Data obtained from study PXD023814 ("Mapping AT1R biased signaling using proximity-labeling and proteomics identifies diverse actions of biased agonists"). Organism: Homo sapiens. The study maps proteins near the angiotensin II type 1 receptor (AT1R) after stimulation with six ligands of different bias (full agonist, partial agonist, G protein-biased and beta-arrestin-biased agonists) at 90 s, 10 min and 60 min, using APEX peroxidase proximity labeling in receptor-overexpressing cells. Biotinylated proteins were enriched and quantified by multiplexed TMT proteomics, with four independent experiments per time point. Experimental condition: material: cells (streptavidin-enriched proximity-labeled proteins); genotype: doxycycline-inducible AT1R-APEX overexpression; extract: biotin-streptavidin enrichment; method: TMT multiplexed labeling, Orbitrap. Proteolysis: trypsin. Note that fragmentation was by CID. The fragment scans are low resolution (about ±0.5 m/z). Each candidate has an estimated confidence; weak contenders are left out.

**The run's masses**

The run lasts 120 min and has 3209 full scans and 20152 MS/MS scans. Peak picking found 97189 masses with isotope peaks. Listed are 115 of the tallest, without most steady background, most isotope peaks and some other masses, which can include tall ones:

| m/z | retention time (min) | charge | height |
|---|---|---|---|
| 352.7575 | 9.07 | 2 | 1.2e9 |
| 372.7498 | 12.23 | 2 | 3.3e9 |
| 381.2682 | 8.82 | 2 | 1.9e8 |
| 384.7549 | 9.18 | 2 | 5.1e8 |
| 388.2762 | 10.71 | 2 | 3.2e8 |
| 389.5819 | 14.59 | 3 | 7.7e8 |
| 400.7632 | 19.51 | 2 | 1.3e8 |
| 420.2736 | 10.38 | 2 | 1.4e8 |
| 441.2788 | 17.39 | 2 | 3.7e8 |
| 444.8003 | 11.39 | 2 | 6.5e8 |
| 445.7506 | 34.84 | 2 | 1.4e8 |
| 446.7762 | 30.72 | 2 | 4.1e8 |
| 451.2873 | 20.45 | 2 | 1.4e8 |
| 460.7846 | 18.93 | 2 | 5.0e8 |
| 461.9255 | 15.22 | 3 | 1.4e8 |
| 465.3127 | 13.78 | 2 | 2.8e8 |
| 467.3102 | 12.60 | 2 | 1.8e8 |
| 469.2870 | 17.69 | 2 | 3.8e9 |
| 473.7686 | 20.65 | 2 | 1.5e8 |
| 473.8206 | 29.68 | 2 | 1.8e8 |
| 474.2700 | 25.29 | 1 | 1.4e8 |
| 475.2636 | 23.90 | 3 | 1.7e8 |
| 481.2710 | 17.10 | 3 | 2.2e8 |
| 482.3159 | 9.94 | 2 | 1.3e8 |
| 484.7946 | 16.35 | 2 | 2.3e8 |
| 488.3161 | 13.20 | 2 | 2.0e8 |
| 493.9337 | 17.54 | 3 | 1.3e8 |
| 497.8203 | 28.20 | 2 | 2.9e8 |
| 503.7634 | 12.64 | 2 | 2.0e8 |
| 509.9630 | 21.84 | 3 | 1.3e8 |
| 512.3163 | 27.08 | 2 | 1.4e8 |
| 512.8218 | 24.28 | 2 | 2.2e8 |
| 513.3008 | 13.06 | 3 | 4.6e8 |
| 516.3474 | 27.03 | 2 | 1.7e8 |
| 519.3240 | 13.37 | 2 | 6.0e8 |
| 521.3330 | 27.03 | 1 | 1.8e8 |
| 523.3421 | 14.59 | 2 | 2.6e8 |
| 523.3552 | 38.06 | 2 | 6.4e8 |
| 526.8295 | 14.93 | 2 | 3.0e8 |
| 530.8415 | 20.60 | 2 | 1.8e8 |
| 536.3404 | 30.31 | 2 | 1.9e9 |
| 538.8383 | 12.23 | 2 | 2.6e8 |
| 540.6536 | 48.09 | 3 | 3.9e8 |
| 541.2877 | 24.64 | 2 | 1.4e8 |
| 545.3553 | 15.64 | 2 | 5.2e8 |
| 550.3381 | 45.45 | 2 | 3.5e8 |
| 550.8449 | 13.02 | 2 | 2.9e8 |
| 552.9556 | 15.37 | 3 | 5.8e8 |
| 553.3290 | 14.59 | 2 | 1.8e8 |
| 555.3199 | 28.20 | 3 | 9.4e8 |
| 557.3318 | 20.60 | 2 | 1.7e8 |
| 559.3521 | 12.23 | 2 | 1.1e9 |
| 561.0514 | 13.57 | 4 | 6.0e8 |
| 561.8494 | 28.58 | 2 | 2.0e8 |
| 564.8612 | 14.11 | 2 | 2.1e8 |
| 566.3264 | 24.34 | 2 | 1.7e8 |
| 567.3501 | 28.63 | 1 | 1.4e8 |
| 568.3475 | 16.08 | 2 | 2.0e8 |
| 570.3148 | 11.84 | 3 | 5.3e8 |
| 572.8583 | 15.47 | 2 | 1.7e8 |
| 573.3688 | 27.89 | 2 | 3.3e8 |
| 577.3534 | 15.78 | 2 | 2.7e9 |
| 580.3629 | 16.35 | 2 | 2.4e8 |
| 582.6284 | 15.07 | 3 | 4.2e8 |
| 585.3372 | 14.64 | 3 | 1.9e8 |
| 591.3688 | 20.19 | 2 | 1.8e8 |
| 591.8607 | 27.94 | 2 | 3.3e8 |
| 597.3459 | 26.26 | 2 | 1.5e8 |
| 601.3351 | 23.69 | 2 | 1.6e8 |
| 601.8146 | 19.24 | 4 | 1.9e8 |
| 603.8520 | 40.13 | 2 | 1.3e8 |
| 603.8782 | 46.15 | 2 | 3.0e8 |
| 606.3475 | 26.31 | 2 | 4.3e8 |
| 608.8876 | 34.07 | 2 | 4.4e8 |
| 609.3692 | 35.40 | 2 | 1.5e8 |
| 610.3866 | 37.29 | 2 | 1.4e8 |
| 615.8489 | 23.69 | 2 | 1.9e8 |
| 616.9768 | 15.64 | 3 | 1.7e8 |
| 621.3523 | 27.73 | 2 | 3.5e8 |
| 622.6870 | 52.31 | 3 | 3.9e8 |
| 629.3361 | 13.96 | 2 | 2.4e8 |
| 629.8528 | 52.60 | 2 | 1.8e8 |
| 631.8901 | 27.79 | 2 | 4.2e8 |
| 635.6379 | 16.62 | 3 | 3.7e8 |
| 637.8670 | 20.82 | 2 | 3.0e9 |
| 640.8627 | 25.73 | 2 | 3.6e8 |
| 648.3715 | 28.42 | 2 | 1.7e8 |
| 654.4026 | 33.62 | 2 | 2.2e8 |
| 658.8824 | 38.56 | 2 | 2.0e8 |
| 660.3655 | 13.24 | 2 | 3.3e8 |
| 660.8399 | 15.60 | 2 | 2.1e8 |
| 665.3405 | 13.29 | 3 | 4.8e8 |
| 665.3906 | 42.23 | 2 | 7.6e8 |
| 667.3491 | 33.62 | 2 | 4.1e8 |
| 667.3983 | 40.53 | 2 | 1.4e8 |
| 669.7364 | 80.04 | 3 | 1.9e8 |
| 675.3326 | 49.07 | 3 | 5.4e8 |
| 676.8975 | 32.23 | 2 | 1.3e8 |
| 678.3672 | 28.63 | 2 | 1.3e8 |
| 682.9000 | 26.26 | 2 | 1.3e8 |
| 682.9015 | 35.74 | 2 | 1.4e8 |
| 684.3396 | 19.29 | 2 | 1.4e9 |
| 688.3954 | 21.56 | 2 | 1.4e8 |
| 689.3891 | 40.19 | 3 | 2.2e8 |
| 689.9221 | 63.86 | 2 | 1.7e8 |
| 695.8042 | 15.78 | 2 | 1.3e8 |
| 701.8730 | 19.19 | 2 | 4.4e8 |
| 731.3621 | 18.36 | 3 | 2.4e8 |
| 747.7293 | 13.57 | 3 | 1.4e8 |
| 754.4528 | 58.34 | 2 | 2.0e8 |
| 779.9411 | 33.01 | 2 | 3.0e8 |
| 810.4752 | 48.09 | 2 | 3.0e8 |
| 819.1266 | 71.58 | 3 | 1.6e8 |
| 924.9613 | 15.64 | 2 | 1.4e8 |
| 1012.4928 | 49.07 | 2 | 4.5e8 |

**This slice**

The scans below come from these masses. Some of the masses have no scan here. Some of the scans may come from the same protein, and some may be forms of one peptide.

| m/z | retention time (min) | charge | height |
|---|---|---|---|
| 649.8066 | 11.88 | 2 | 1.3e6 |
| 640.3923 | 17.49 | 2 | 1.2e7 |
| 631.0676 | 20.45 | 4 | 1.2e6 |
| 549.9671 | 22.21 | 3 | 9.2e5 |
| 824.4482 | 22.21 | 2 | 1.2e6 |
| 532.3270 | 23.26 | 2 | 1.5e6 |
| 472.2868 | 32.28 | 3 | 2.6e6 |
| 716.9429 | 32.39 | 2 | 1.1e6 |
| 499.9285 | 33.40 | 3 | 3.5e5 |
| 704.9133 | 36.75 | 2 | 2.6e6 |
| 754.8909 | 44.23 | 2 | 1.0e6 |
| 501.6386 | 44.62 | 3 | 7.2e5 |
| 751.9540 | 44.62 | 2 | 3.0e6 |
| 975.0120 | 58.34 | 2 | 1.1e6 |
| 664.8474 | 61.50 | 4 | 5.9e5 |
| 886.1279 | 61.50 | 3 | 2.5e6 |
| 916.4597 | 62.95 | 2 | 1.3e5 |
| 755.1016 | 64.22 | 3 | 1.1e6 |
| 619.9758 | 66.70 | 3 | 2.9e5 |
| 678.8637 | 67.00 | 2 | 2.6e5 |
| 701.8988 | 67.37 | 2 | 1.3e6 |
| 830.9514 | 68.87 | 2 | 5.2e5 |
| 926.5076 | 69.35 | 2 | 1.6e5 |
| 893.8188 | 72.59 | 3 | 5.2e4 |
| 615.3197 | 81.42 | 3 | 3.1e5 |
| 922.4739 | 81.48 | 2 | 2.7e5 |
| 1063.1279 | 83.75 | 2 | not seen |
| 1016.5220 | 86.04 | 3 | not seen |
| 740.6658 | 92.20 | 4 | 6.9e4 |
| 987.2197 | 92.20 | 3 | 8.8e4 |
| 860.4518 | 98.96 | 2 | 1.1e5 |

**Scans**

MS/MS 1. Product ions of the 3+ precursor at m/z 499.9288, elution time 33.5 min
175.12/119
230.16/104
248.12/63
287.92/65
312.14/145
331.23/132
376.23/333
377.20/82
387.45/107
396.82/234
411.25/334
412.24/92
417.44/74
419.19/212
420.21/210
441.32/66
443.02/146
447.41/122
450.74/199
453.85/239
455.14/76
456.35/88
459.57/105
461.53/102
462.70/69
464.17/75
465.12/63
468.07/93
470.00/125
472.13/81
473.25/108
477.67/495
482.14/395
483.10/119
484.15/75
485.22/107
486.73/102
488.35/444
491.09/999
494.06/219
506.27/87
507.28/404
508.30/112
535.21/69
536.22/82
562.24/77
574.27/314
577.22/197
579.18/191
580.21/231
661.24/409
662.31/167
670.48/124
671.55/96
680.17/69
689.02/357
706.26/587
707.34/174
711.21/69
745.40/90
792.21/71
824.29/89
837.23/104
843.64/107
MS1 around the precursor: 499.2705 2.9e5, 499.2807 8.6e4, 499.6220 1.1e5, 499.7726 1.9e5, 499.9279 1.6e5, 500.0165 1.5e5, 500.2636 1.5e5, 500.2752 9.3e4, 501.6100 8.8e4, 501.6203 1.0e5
Suggested sequence: [TMT6plex]-YLAEMSYVHR 99%
From: Ephrin type-B receptor 4 (EPHB4, P54760)
Annotated peaks:
175.12	y1
287.92	y4 2+
312.14	y2
331.23	y5 2+
396.82	y6 2+
411.25	y3
412.24	y3 13C
419.19	b5 2+
453.85	b6-H2O 2+
461.53	y7 2+
494.06	prec-H2O 3+
506.27	b2
535.21	b7-H2O 2+
574.27	y4
577.22	b3
661.24	y5
706.26	b4
707.34	b4 13C
792.21	y6
837.23	b5

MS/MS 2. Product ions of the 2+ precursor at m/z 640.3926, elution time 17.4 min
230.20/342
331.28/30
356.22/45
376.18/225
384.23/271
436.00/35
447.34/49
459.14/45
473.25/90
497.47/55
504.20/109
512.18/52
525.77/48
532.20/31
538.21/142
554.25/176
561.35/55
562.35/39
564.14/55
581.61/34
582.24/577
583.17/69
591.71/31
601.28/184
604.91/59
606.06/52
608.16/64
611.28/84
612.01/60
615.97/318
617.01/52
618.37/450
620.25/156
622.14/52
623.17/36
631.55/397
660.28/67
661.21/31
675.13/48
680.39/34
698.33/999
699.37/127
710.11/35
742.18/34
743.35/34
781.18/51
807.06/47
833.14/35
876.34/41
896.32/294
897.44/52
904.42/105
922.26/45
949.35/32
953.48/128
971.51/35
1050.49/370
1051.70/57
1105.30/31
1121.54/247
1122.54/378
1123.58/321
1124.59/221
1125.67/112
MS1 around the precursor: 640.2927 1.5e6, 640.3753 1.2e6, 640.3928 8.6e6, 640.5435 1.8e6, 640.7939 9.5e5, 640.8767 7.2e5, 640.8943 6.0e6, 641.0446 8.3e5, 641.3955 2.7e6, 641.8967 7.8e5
Suggested sequence: [TMT6plex]-PGPTPPGAK[TMT6plex] 99%
From: Epsin-1 (EPN1, Q9Y6I3)
Annotated peaks:
356.22	a2
376.18	y1
384.23	b2
447.34	y2
504.20	y3
554.25	a4
582.24	b4
583.17	b4 13C
601.28	y4
631.55	prec-H2O 2+
698.33	y5
699.37	y5 13C
896.32	y7
897.44	y7 13C
904.42	b8
953.48	y8

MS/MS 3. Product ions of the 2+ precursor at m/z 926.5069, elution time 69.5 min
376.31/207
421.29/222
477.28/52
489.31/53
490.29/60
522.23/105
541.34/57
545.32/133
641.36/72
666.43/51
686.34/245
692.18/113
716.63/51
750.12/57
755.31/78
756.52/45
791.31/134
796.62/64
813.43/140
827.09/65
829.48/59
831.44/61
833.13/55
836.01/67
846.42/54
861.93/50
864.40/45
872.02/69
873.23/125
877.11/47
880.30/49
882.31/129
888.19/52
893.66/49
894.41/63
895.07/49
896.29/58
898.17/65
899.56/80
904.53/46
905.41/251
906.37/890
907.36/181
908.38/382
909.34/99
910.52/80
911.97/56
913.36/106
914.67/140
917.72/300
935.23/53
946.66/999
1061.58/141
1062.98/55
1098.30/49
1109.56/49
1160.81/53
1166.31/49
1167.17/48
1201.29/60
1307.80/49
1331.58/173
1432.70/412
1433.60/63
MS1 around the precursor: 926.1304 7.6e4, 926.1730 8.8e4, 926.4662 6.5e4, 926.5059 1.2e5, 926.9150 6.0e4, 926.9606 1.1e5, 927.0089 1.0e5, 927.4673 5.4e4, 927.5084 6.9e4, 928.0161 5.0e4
Suggested sequence: [TMT6plex]-WEFVDPYPVNK[TMT6plex] 99%
From: Kelch-like protein 15 (KLHL15, Q96M94)
Annotated peaks:
376.31	y1
490.29	y2
522.23	y7-H2O 2+
545.32	b2
686.34	y4
692.18	b3
791.31	b4
831.44	y5-H2O
906.37	b5
907.36	b5 13C
917.72	prec-H2O 2+
946.66	y6
1061.58	y7
1160.81	y8
1307.80	y9

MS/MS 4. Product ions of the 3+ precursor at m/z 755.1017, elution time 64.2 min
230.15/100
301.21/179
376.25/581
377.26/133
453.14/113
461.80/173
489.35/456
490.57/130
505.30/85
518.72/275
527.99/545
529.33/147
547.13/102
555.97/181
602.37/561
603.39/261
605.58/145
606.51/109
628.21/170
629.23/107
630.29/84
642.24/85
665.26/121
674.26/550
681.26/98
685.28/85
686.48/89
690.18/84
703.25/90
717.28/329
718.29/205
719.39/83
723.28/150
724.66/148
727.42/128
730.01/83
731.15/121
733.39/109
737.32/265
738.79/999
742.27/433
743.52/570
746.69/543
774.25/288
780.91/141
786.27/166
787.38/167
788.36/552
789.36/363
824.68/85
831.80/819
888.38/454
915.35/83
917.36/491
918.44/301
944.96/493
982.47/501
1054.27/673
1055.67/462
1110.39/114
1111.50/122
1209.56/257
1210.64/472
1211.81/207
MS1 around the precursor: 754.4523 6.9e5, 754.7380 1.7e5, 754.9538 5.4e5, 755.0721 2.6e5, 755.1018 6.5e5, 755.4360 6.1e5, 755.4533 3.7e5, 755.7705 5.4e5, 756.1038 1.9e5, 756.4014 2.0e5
Suggested sequence: [TMT6plex]-APMVNPTLGVHEADLLK[TMT6plex] 99%
From: NAD(P) transhydrogenase, mitochondrial (NNT, Q13423)
Annotated peaks:
301.21	b1
376.25	y1
377.26	y1 13C
489.35	y2
529.33	b3
555.97	b9 2+
602.37	y3
603.39	y3 13C
605.58	y9 2+ or b10 2+
628.21	b4
674.26	b11 2+
717.28	y4
738.79	b12 2+
742.27	b5
774.25	b13 2+
788.36	y5
789.36	y5 13C
831.80	b14 2+
888.38	b15 2+
917.36	y6
918.44	y6 13C
944.96	b16 2+
982.47	y16 2+
1054.27	y7
1110.39	b9
1209.56	b10
1210.64	y9
1211.81	y9 13C

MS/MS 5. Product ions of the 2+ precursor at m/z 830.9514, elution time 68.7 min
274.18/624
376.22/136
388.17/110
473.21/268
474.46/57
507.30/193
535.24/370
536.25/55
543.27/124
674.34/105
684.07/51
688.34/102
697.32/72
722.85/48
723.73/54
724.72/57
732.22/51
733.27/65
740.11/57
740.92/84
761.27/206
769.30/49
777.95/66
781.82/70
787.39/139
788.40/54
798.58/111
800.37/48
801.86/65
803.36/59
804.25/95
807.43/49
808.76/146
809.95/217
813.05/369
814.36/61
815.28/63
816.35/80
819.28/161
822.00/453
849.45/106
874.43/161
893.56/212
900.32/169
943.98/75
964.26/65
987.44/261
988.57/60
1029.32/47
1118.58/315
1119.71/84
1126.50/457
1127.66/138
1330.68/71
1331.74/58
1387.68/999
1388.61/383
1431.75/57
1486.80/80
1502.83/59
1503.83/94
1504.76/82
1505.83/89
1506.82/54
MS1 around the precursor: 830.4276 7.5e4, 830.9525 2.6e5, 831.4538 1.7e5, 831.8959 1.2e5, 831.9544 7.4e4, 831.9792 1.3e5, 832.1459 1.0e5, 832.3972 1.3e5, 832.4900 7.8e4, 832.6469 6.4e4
Suggested sequence: [TMT6plex]-TGFPEIIMPGDVR 99%
From: Dedicator of cytokinesis protein 1 (DOCK1, Q14185)
Annotated peaks:
274.18	y2
388.17	b2
507.30	a3
535.24	b3
536.25	b3 13C
543.27	y5
674.34	y6
733.27	a5
761.27	b5
769.30	y7-H2O
787.39	y7
788.40	y7 13C
822.00	prec-H2O 2+
874.43	b6
900.32	y8
987.44	b7
988.57	b7 13C
1118.58	b8
1119.71	b8 13C
1126.50	y10
1127.66	y10 13C
1330.68	y12
1331.74	y12 13C
1387.68	b11
1388.61	b11 13C
1486.80	b12

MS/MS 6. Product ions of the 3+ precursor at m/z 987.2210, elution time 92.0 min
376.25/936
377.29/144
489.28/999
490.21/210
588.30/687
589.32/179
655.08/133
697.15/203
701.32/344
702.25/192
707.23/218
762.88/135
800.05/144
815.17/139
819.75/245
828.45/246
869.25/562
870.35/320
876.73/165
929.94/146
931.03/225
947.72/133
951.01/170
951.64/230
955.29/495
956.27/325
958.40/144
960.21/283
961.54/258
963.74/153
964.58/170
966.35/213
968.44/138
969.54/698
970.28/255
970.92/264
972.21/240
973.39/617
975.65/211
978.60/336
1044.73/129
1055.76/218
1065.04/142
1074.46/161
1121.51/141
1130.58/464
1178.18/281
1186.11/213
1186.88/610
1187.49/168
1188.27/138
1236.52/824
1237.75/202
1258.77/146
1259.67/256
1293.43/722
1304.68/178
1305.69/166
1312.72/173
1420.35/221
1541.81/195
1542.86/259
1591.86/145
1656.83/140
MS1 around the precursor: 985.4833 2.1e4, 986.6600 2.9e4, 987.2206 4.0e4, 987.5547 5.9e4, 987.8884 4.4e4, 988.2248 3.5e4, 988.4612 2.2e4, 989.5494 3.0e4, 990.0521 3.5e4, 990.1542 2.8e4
Suggested sequence: [TMT6plex]-SPLQTIGEEQTQNPYTELLVLK[TMT6plex] 99%
From: WD repeat-containing protein 41 (WDR41, Q9HAD4)
Annotated peaks:
376.25	y1
377.29	y1 13C
489.28	y2
490.21	y2 13C
588.30	y3
589.32	y3 13C
701.32	y4
702.25	y4 13C
707.23	b11 2+
828.45	b13 2+
869.25	b6
870.35	b6 13C
876.73	b14 2+
958.40	b15 2+
1044.73	y7
1186.88	b19 2+
1236.52	b20 2+
1304.68	y9
1305.69	y9 13C
1312.72	b10
1541.81	b12

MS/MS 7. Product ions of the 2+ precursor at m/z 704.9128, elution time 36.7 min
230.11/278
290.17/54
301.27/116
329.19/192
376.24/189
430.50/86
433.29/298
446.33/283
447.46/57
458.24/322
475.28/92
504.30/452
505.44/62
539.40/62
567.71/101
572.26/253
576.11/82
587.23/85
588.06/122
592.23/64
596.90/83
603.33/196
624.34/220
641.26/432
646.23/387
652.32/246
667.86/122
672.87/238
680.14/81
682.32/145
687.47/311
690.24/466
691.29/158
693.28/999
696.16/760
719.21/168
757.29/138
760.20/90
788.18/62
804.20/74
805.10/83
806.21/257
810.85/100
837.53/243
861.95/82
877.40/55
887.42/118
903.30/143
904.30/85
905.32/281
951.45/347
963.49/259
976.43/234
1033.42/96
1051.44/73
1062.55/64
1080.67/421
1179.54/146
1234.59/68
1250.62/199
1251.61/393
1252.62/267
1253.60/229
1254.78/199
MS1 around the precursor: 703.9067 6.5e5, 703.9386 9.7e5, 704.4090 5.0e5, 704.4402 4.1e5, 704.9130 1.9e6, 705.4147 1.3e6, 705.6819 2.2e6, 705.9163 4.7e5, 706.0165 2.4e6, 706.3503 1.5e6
Suggested sequence: [TMT6plex]-VENFSVAGK[TMT6plex] 99%
From: Stonin-1 (STON1, Q9Y6Q2)
Annotated peaks:
301.27	a1
329.19	b1
376.24	y1
433.29	y2
458.24	b2
504.30	y3
505.44	y3 13C
572.26	b3
603.33	y4
690.24	y5
691.29	y5 13C
696.16	prec-H2O 2+
719.21	b4
788.18	b5-H2O
806.21	b5
837.53	y6
877.40	a6
887.42	b6-H2O
905.32	b6
951.45	y7
976.43	b7
1033.42	b8
1062.55	y8-H2O
1080.67	y8

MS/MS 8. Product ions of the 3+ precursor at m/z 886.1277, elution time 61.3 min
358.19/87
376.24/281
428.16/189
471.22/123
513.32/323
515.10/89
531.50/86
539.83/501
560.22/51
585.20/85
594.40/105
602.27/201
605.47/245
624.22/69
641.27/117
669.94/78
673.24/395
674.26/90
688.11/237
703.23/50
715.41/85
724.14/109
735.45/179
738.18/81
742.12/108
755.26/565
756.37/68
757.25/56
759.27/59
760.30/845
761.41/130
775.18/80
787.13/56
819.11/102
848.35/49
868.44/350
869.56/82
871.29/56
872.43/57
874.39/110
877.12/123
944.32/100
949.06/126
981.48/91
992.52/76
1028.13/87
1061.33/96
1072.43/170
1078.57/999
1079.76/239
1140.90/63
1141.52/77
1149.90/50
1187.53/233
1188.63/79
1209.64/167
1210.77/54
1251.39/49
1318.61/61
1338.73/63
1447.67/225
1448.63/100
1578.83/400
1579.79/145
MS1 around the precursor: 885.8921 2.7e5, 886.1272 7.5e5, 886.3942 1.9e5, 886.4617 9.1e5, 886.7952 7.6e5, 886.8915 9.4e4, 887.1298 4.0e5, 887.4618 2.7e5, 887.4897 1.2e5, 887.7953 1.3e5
Suggested sequence: [TMT6plex]-QLMASPSQDMEMPLINQHK[TMT6plex] 99%
From: Tyrosine-protein kinase transmembrane receptor ROR2 (ROR2, Q01974)
Annotated peaks:
358.19	b1
376.24	y1
471.22	b2
513.32	y2
539.83	y7 2+
585.20	b3-NH3 or b9-H2O 2+
594.40	b9 2+
602.27	b3
605.47	y8 2+
624.22	y3-NH3
641.27	y3
669.94	y9 2+
673.24	b4
674.26	b4 13C
715.41	b11-H2O 2+
724.14	b11 2+
735.45	y10 2+
755.26	y4
756.37	y4 13C
760.30	b5
761.41	b5 13C
868.44	y5
869.56	y5 13C
944.32	b7
949.06	y14 2+
981.48	y6
992.52	y15 2+
1028.13	y16 2+
1072.43	b8 or b17 2+
1078.57	y7
1079.76	y7 13C
1149.90	y18 2+
1187.53	b9
1188.63	b9 13C
1209.64	y8
1210.77	y8 13C
1318.61	b10
1338.73	y9
1447.67	b11
1448.63	b11 13C
1578.83	b12
1579.79	b12 13C

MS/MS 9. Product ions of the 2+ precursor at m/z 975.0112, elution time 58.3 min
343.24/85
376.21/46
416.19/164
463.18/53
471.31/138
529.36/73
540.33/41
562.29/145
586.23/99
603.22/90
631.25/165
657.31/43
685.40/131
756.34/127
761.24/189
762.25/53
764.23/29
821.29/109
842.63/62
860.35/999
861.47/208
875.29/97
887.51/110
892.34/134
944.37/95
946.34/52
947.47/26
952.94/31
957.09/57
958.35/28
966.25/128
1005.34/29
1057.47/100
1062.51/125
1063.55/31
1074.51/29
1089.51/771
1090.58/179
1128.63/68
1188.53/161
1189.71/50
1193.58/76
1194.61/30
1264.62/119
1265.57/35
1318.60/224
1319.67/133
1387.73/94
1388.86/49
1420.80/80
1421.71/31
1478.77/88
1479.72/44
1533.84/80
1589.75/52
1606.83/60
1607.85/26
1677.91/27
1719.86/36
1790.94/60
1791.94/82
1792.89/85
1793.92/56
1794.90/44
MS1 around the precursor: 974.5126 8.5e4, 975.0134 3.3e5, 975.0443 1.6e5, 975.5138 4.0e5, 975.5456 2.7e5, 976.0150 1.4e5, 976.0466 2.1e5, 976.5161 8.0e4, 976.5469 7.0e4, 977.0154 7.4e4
Suggested sequence: [TMT6plex]-LQC[Carbamidomethyl]PFVDVPAGTYPR 99%
From: Rho GTPase-activating protein 5 (ARHGAP5, Q13017)
Annotated peaks:
343.24	b1
471.31	b2
603.22	a3
631.25	b3
761.24	y7
762.25	y7 13C
860.35	y8
861.47	y8 13C
875.29	b5
946.34	a6
958.35	y9-NH3
966.25	prec-H2O 2+
1057.47	y10-NH3
1074.51	y10
1089.51	b7
1090.58	b7 13C
1188.53	b8
1189.71	b8 13C
1318.60	y12
1319.67	y12 13C
1478.77	y13
1479.72	y13 13C
1589.75	y14-NH3
1606.83	y14
1607.85	y14 13C
1677.91	b13

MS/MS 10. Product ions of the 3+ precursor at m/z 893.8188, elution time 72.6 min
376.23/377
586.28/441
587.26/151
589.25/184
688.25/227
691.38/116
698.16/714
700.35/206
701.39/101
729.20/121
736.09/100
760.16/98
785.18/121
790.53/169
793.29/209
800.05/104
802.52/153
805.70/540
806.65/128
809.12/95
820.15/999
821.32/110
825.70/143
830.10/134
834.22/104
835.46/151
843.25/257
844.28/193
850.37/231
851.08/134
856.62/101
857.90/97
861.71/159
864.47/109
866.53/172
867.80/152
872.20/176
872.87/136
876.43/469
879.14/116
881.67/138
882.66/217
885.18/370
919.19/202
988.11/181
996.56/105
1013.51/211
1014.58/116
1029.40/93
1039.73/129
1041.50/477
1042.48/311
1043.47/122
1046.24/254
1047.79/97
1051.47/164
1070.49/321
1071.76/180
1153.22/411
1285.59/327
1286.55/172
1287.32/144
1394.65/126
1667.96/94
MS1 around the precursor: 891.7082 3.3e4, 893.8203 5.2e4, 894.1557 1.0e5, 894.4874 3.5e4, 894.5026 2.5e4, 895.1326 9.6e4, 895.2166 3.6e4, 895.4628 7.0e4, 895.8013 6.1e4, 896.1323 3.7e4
Suggested sequence: [TMT6plex]-SPSLDNPTPFPNLGPSENPLK[TMT6plex] 90%
From: Interferon regulatory factor 3 (IRF3, Q14653)
Annotated peaks:
376.23	y1
586.28	y3
587.26	y3 13C
698.16	y11 2+
700.35	y4
701.39	y4 13C
729.20	b5
805.70	b13 2+
820.15	y13 2+
843.25	b6
882.66	b15 2+
919.19	y15 2+
1013.51	y7
1014.58	y7 13C
1041.50	b8
1042.48	b8 13C
1070.49	y8
1285.59	b10
1286.55	b10 13C
1394.65	y11

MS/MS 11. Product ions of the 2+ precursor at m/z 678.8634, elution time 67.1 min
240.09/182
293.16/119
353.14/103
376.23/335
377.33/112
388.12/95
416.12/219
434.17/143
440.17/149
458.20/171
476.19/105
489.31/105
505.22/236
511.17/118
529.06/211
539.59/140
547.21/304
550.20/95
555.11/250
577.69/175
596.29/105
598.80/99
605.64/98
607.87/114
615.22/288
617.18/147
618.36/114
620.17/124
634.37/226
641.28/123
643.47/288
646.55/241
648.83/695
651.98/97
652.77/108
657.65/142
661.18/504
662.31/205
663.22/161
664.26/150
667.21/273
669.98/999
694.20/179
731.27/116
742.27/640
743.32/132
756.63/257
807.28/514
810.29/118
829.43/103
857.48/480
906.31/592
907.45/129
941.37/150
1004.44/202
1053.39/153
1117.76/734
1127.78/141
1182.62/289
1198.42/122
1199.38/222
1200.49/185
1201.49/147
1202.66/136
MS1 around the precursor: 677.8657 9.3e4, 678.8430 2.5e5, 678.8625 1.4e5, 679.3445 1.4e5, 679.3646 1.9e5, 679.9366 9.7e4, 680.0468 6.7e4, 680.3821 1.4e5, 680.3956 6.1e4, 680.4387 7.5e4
Suggested sequence: [TMT6plex]-GEMFLVFER 99%
From: E3 ubiquitin-protein ligase SH3RF1 (SH3RF1, Q7Z6J0)
Annotated peaks:
388.12	a2
416.12	b2
547.21	b3
550.20	y4
669.98	prec-H2O 2+
694.20	b4
807.28	b5
810.29	y6
906.31	b6
907.45	b6 13C
941.37	y7
1053.39	b7 or y8-NH3
1182.62	b8

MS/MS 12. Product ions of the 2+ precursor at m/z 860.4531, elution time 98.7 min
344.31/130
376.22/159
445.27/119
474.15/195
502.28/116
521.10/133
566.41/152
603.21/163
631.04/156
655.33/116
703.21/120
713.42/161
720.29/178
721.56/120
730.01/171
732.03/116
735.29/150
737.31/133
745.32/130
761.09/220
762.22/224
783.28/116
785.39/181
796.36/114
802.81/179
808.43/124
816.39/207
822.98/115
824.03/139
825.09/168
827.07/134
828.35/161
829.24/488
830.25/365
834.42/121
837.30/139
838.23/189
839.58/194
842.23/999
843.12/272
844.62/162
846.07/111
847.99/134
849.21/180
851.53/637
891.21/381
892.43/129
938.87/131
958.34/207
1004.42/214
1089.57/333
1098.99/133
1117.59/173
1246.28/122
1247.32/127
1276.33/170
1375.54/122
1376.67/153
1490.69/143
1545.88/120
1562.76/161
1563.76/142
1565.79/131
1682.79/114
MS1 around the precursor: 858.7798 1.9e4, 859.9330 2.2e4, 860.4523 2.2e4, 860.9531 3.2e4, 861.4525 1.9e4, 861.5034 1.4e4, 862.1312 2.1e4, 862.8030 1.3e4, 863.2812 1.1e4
Suggested sequence: [TMT6plex]-NTWMELLEEAVR 99%
From: Rho guanine nucleotide exchange factor 11 (ARHGEF11, O15085)
Annotated peaks:
344.31	b1
445.27	b2
474.15	y4
603.21	y5 or a3
631.04	b3
745.32	b4-NH3
762.22	b4
829.24	y7
851.53	prec-H2O 2+
891.21	b5
958.34	y8
1004.42	b6
1089.57	y9
1117.59	b7
1375.54	b9
1376.67	y11

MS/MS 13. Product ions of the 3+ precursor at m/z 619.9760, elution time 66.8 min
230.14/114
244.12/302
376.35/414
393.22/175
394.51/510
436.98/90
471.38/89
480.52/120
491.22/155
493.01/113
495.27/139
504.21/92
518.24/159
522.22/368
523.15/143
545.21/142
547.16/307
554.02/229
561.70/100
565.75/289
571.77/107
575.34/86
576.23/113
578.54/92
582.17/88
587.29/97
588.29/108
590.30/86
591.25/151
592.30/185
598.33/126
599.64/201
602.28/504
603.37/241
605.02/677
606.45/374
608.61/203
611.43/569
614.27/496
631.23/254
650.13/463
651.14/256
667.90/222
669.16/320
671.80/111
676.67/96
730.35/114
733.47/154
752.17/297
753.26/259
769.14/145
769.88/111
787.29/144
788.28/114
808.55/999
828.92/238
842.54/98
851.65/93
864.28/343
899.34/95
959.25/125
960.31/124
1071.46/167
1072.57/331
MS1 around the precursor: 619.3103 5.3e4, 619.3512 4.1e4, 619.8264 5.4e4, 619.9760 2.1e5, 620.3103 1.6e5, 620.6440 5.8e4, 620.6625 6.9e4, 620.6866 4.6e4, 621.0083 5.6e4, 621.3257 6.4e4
Suggested sequence: [TMT6plex]-VFEFFGDHQEAFR 99%
From: Natural cytotoxicity triggering receptor 3 ligand 1 (NCR3LG1, Q68D85)
Annotated peaks:
393.22	y3
394.51	y6 2+
480.52	y8 2+
522.22	y4
523.15	y4 13C
554.02	y9 2+
605.02	b8 2+ or b3
650.13	y5
651.14	y5 13C
669.16	b9 2+
733.47	b10 2+
752.17	b4
769.14	b11 2+ or y6-H2O
787.29	y6
842.54	b12 2+
899.34	b5
959.25	y8
1071.46	b7

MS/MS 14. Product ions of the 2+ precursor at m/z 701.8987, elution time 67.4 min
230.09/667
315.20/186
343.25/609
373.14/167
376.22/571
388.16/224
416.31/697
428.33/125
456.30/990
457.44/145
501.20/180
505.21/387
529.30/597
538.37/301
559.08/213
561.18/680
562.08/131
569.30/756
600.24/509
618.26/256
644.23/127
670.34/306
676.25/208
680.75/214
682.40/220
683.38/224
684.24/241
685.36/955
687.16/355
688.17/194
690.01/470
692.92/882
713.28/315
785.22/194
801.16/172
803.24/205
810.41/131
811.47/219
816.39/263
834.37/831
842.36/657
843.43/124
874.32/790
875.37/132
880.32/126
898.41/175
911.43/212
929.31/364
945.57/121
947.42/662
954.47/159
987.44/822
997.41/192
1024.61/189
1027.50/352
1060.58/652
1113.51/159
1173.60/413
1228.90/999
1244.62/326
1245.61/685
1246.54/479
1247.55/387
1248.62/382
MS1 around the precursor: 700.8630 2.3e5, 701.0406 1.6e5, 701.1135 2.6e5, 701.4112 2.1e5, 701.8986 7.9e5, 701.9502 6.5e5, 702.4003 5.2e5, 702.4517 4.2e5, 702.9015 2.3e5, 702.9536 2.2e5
Suggested sequence: [TMT6plex]-WIAIESLADR 99%
From: Tyrosine-protein kinase Mer (MERTK, Q12866) (or a close relative)
Annotated peaks:
388.16	a1
501.20	a2
529.30	b2
561.18	y5
562.08	y5 13C
600.24	b3
685.36	a4
692.92	prec-H2O 2+
713.28	b4
785.22	y7-H2O
803.24	y7
842.36	b5
843.43	b5 13C
874.32	y8
875.37	y8 13C
911.43	b6-H2O
929.31	b6
987.44	y9
1113.51	b8

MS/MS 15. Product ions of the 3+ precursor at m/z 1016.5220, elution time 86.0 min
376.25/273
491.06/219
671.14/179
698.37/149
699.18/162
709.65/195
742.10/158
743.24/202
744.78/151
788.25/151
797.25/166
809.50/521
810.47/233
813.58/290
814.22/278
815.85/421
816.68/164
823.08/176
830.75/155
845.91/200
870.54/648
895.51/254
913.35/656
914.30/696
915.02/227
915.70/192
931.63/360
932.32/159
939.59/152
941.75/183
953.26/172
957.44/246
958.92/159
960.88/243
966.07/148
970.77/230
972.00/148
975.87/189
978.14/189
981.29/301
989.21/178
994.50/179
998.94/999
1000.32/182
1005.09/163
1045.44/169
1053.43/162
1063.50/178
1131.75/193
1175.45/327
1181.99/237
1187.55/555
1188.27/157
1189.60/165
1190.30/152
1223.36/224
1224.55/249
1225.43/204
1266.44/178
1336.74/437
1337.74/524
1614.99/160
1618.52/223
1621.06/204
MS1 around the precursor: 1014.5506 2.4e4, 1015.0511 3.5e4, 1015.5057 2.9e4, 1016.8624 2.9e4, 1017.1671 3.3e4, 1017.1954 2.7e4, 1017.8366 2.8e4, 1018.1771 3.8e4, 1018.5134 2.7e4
Suggested sequence: [TMT6plex]-SPSVLTVPGLTEMAVFSC[Carbamidomethyl]EAHNDK[TMT6plex] 90%
From: Tyrosine-protein kinase Mer (MERTK, Q12866)
Annotated peaks:
376.25	y1
491.06	y2
813.58	y5
895.51	b7-H2O
913.35	b7
1053.43	b18 2+
1189.60	y8
1224.55	y20 2+
1336.74	b23 2+ or y9

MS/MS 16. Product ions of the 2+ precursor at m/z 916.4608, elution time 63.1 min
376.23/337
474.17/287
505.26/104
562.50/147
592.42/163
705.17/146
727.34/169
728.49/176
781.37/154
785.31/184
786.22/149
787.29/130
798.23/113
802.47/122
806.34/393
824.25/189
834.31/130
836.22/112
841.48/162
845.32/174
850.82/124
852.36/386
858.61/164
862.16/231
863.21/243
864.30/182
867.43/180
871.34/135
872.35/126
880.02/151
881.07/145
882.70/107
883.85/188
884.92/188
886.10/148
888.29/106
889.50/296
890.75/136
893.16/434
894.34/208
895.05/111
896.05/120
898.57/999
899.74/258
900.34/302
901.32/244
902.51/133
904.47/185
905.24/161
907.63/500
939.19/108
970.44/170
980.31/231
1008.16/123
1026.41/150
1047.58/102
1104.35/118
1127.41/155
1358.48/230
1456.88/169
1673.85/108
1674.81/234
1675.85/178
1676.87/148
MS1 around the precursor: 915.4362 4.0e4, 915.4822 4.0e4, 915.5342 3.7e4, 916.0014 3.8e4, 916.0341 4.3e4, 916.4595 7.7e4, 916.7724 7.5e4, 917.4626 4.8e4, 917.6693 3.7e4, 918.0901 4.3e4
Suggested sequence: [TMT6plex]-EDC[Carbamidomethyl]AFSSPFWK[TMT6plex] 99%
From: Stonin-1 (STON1, Q9Y6Q2)
Annotated peaks:
376.23	y1
474.17	b2
705.17	b4
806.34	y4
834.31	b5-H2O
852.36	b5
893.16	y5
894.34	y5 13C
907.63	prec-H2O 2+
939.19	b6
980.31	y6
1026.41	b7
1127.41	y7
1358.48	y9

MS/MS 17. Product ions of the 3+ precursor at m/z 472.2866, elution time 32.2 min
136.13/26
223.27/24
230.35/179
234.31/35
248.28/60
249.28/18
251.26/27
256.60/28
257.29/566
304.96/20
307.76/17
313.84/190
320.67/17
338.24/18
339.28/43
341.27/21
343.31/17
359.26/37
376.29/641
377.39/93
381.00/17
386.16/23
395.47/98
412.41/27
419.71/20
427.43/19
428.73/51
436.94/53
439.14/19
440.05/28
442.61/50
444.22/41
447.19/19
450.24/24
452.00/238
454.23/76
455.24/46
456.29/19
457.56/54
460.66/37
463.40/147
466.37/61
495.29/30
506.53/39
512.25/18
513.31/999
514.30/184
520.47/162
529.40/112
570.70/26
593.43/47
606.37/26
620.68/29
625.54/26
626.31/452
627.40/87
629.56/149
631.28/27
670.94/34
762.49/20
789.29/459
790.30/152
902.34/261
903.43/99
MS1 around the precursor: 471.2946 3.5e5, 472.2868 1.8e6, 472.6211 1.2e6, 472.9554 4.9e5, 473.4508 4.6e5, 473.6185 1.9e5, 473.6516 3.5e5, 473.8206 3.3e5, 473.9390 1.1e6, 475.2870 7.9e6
Suggested sequence: [TMT6plex]-PGELYIHK[TMT6plex] 95%
From: NAD(P) transhydrogenase, mitochondrial (NNT, Q13423)
Annotated peaks:
136.13	imm. Y
257.29	y2 2+ or b3 2+
313.84	b4 2+ or y3 2+
376.29	y1
377.39	y1 13C
395.47	y4 2+ or b5 2+
452.00	y5 2+ or b6 2+
513.31	y2
514.30	y2 13C
520.47	b7 2+
626.31	y3 or b4
789.29	y4 or b5
902.34	b6 or y5

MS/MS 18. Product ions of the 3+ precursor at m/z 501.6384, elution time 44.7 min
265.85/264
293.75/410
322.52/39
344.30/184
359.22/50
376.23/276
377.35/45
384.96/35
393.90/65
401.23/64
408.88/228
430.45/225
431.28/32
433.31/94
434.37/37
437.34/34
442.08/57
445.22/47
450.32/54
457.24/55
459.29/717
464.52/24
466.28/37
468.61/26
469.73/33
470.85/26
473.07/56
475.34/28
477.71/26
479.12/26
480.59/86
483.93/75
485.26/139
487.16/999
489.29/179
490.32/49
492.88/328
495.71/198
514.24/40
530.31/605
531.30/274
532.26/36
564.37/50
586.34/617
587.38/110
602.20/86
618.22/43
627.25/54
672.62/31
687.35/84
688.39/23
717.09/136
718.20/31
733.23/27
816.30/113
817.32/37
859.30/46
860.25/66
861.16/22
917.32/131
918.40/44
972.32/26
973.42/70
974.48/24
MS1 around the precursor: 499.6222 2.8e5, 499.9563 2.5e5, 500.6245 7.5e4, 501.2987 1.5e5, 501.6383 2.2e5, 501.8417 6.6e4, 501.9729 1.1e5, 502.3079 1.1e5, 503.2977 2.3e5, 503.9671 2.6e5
Suggested sequence: [TMT6plex]-C[Carbamidomethyl]EVVVTPLK[TMT6plex] 99%
From: Natural cytotoxicity triggering receptor 3 ligand 1 (NCR3LG1, Q68D85)
Annotated peaks:
293.75	y3 2+
344.30	y4 2+
376.23	y1
377.35	y1 13C
408.88	b5 2+
459.29	b6 2+
489.29	y2
490.32	y2 13C
492.88	y7 2+
495.71	prec-H2O 3+
586.34	y3
587.38	y3 13C
618.22	b3
687.35	y4
688.39	y4 13C
816.30	b5
817.32	b5 13C
917.32	b6
918.40	b6 13C

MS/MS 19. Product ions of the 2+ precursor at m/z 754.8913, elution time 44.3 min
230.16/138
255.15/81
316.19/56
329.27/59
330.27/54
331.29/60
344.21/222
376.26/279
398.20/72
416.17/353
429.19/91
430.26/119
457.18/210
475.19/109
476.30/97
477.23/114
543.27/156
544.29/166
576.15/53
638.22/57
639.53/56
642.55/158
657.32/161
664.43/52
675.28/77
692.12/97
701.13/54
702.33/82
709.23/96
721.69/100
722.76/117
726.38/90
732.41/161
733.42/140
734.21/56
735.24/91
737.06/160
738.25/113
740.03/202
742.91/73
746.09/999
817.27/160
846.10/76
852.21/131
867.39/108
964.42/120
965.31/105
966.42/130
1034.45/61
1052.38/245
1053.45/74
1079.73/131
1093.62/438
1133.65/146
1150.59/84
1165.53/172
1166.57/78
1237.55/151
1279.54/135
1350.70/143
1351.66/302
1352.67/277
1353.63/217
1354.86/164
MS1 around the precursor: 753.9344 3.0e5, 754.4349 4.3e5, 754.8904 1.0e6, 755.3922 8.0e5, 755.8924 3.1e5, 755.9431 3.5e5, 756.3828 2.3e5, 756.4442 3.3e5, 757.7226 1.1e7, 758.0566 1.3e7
Suggested sequence: [TMT6plex]-NLSLC[Carbamidomethyl]FEGSPR 99%
From: Calmin (CLMN, Q96JQ2)
Annotated peaks:
255.15	y2-NH3
316.19	a1
344.21	b1
398.20	y4-H2O
416.17	y4
429.19	a2
457.18	b2
544.29	b3
639.53	b4-H2O
657.32	b4
675.28	y6-NH3
746.09	prec-H2O 2+
817.27	b5
852.21	y7
964.42	b6
1034.45	y9-H2O
1052.38	y9
1053.45	y9 13C
1093.62	b7
1150.59	b8
1165.53	y10
1166.57	y10 13C
1237.55	b9

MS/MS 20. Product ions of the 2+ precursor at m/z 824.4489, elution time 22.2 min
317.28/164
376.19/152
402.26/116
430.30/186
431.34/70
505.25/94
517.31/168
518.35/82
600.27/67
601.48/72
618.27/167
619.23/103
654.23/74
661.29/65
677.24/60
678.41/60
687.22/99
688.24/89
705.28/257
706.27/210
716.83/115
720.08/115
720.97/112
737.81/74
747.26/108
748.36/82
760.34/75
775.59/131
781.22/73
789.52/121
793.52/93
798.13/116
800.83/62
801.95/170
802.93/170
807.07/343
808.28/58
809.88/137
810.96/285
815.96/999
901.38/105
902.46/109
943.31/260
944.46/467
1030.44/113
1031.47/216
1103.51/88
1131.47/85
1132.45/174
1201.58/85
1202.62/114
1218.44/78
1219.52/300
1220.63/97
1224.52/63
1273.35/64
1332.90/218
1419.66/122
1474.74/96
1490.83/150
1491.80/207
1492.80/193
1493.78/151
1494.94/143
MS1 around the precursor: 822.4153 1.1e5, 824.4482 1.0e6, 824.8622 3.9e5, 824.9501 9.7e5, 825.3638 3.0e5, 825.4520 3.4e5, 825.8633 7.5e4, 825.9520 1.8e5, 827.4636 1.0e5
Suggested sequence: [TMT6plex]-SLSTSPVSNVSNAR 99%
From: Tyrosine-protein kinase transmembrane receptor ROR2 (ROR2, Q01974)
Annotated peaks:
317.28	b1
402.26	a2
430.30	b2
431.34	b2 13C
517.31	b3
600.27	b4-H2O
618.27	b4
677.24	a5
687.22	b5-H2O
705.28	b5
747.26	y7
901.38	b7
943.31	y9
1030.44	y10
1131.47	y11
1201.58	b10
1218.44	y12

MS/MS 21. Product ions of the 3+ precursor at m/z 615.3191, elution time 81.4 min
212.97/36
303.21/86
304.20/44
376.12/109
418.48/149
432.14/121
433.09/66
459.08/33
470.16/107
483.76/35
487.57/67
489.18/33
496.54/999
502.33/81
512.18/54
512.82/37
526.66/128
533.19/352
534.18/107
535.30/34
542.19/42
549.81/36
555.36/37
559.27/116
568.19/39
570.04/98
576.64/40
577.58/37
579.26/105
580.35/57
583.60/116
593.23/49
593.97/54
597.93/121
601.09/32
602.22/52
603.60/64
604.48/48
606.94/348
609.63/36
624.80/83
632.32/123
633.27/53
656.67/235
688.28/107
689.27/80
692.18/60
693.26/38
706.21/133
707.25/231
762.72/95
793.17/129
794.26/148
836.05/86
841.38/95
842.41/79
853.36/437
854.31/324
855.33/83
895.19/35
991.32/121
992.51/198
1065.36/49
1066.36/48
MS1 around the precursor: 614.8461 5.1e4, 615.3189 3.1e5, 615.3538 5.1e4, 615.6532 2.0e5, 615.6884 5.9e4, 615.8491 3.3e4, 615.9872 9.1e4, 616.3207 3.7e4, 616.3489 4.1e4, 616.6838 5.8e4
Suggested sequence: [TMT6plex]-VEFTFPDFVTEGAR 99%
From: Aurora kinase A (AURKA, O14965)
Annotated peaks:
303.21	y3 or b3 2+
432.14	y4
496.54	y9 2+
533.19	y5
534.18	y5 13C
570.04	y10 2+
597.93	b8-H2O 2+
606.94	b8 2+
632.32	y6
633.27	y6 13C
656.67	b9 2+
688.28	b4-H2O
706.21	b4
707.25	b10 2+
853.36	b5
991.32	y9
1065.36	b7

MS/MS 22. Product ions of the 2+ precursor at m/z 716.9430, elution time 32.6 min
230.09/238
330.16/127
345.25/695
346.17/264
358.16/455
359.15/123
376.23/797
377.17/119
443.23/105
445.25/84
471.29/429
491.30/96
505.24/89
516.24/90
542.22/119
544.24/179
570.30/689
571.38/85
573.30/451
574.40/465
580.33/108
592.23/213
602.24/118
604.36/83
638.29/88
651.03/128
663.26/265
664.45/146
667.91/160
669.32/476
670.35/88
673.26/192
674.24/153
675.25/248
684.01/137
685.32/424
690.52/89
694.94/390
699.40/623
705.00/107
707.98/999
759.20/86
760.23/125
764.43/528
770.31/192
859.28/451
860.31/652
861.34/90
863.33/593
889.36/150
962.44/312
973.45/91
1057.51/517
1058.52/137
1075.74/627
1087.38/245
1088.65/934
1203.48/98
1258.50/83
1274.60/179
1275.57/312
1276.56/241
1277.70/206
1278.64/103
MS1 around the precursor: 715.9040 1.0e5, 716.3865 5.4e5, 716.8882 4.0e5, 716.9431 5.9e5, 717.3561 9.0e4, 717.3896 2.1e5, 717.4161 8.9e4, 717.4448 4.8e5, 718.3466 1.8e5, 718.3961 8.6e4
Suggested sequence: [TMT6plex]-QLVVTATDK[TMT6plex] 99%
From: Rho GTPase-activating protein 5 (ARHGAP5, Q13017)
Annotated peaks:
330.16	a1
358.16	b1
359.15	b1 13C
376.23	y1
377.17	y1 13C
443.23	a2
471.29	b2
491.30	y2
542.22	a3
570.30	b3
571.38	b3 13C
592.23	y3
663.26	y4
664.45	y4 13C
669.32	b4
670.35	b4 13C
707.98	prec-H2O 2+
764.43	y5
770.31	b5
863.33	y6
962.44	y7
1057.51	b8
1058.52	b8 13C
1075.74	y8

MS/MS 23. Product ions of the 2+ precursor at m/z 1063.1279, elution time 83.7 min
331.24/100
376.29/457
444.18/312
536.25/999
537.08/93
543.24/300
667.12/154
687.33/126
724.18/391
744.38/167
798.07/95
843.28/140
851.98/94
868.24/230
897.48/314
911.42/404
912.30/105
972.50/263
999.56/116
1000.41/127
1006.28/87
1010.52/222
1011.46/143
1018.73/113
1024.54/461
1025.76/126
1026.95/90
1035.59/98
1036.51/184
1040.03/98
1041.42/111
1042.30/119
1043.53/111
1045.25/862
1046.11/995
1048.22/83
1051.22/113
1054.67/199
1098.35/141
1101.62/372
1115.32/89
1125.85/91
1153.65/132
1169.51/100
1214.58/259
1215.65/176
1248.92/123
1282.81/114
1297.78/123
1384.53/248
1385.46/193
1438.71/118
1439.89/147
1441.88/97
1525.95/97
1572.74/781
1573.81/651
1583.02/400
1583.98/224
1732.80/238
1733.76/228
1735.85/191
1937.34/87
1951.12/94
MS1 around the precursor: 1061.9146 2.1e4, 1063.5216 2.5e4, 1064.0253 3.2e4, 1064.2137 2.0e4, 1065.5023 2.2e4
Suggested sequence: [TMT6plex]-TLVGSGVEELPSNILLVR 99%
From: E3 ubiquitin-protein ligase SH3RF1 (SH3RF1, Q7Z6J0)
Annotated peaks:
331.24	b1
444.18	b2
543.24	b3
687.33	b5
744.38	b6
843.28	b7
911.42	y8
912.30	y8 13C
972.50	b8
1024.54	y9
1101.62	b9
1153.65	y10
1214.58	b10
1215.65	b10 13C
1438.71	y13
1583.02	y15
1583.98	y15 13C
1951.12	b17

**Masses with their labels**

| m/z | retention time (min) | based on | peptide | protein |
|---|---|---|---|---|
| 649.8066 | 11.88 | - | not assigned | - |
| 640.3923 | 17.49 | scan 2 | [TMT6plex]-PGPTPPGAK[TMT6plex] | EPN1 |
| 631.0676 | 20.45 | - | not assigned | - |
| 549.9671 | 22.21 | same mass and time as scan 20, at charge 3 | [TMT6plex]-SLSTSPVSNVSNAR | ROR2 |
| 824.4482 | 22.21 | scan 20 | [TMT6plex]-SLSTSPVSNVSNAR | ROR2 |
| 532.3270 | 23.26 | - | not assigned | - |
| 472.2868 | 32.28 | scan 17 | [TMT6plex]-PGELYIHK[TMT6plex] | NNT |
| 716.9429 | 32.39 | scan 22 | [TMT6plex]-QLVVTATDK[TMT6plex] | ARHGAP5 |
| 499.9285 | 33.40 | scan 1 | [TMT6plex]-YLAEMSYVHR | EPHB4 |
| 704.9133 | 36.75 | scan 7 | [TMT6plex]-VENFSVAGK[TMT6plex] | STON1 |
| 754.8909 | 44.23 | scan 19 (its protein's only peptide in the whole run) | [TMT6plex]-NLSLC[Carbamidomethyl]FEGSPR | CLMN (rests on one peptide) |
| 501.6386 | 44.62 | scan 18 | [TMT6plex]-C[Carbamidomethyl]EVVVTPLK[TMT6plex] | NCR3LG1 |
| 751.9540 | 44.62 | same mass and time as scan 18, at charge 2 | [TMT6plex]-C[Carbamidomethyl]EVVVTPLK[TMT6plex] | NCR3LG1 |
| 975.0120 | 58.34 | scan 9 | [TMT6plex]-LQC[Carbamidomethyl]PFVDVPAGTYPR | ARHGAP5 |
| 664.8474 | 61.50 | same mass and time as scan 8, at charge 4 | [TMT6plex]-QLMASPSQDMEMPLINQHK[TMT6plex] | ROR2 |
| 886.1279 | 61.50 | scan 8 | [TMT6plex]-QLMASPSQDMEMPLINQHK[TMT6plex] | ROR2 |
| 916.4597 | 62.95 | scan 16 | [TMT6plex]-EDC[Carbamidomethyl]AFSSPFWK[TMT6plex] | STON1 |
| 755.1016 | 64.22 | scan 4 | [TMT6plex]-APMVNPTLGVHEADLLK[TMT6plex] | NNT |
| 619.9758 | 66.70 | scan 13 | [TMT6plex]-VFEFFGDHQEAFR | NCR3LG1 |
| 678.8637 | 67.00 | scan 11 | [TMT6plex]-GEMFLVFER | SH3RF1 |
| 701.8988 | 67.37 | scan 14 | [TMT6plex]-WIAIESLADR | MERTK (or a close relative) |
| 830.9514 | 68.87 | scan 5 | [TMT6plex]-TGFPEIIMPGDVR | DOCK1 |
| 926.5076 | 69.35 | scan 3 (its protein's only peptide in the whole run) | [TMT6plex]-WEFVDPYPVNK[TMT6plex] | KLHL15 (rests on one peptide) |
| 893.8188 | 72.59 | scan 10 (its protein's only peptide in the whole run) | [TMT6plex]-SPSLDNPTPFPNLGPSENPLK[TMT6plex] | IRF3 (rests on one peptide) |
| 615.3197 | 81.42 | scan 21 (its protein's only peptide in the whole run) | [TMT6plex]-VEFTFPDFVTEGAR | AURKA (rests on one peptide) |
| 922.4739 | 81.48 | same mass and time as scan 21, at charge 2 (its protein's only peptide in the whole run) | [TMT6plex]-VEFTFPDFVTEGAR | AURKA (rests on one peptide) |
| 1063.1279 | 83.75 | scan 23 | [TMT6plex]-TLVGSGVEELPSNILLVR | SH3RF1 |
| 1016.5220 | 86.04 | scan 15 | [TMT6plex]-SPSVLTVPGLTEMAVFSC[Carbamidomethyl]EAHNDK[TMT6plex] | MERTK |
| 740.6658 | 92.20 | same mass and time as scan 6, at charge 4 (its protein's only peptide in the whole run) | [TMT6plex]-SPLQTIGEEQTQNPYTELLVLK[TMT6plex] | WDR41 (rests on one peptide) |
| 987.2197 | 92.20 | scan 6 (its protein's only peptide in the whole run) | [TMT6plex]-SPLQTIGEEQTQNPYTELLVLK[TMT6plex] | WDR41 (rests on one peptide) |
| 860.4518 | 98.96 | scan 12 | [TMT6plex]-NTWMELLEEAVR | ARHGEF11 |

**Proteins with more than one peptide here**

- Scans 4 and 17: 2 peptides of NAD(P) transhydrogenase, mitochondrial (NNT, Q13423). These scans cover residues 130-146 and 359-366 of its 1086 residues.
- Scans 7 and 16: 2 peptides of Stonin-1 (STON1, Q9Y6Q2). These scans cover residues 178-188 and 335-343 of its 735 residues.
- Scans 8 and 20: 2 peptides of Tyrosine-protein kinase transmembrane receptor ROR2 (ROR2, Q01974). These scans cover residues 443-461 and 772-785 of its 943 residues.
- Scans 9 and 22: 2 peptides of Rho GTPase-activating protein 5 (ARHGAP5, Q13017). These scans cover residues 267-275 and 725-739 of its 1502 residues.
- Scans 11 and 23: 2 peptides of E3 ubiquitin-protein ligase SH3RF1 (SH3RF1, Q7Z6J0). These scans cover residues 54-71 and 469-477 of its 888 residues.
- Scans 13 and 18: 2 peptides of Natural cytotoxicity triggering receptor 3 ligand 1 (NCR3LG1, Q68D85). These scans cover residues 78-90 and 122-130 of its 454 residues.
- Scans 14 and 15: 2 peptides of Tyrosine-protein kinase Mer (MERTK, Q12866). These scans cover residues 245-268 and 766-775 of its 999 residues. 1 of the peptides could also come from a close relative.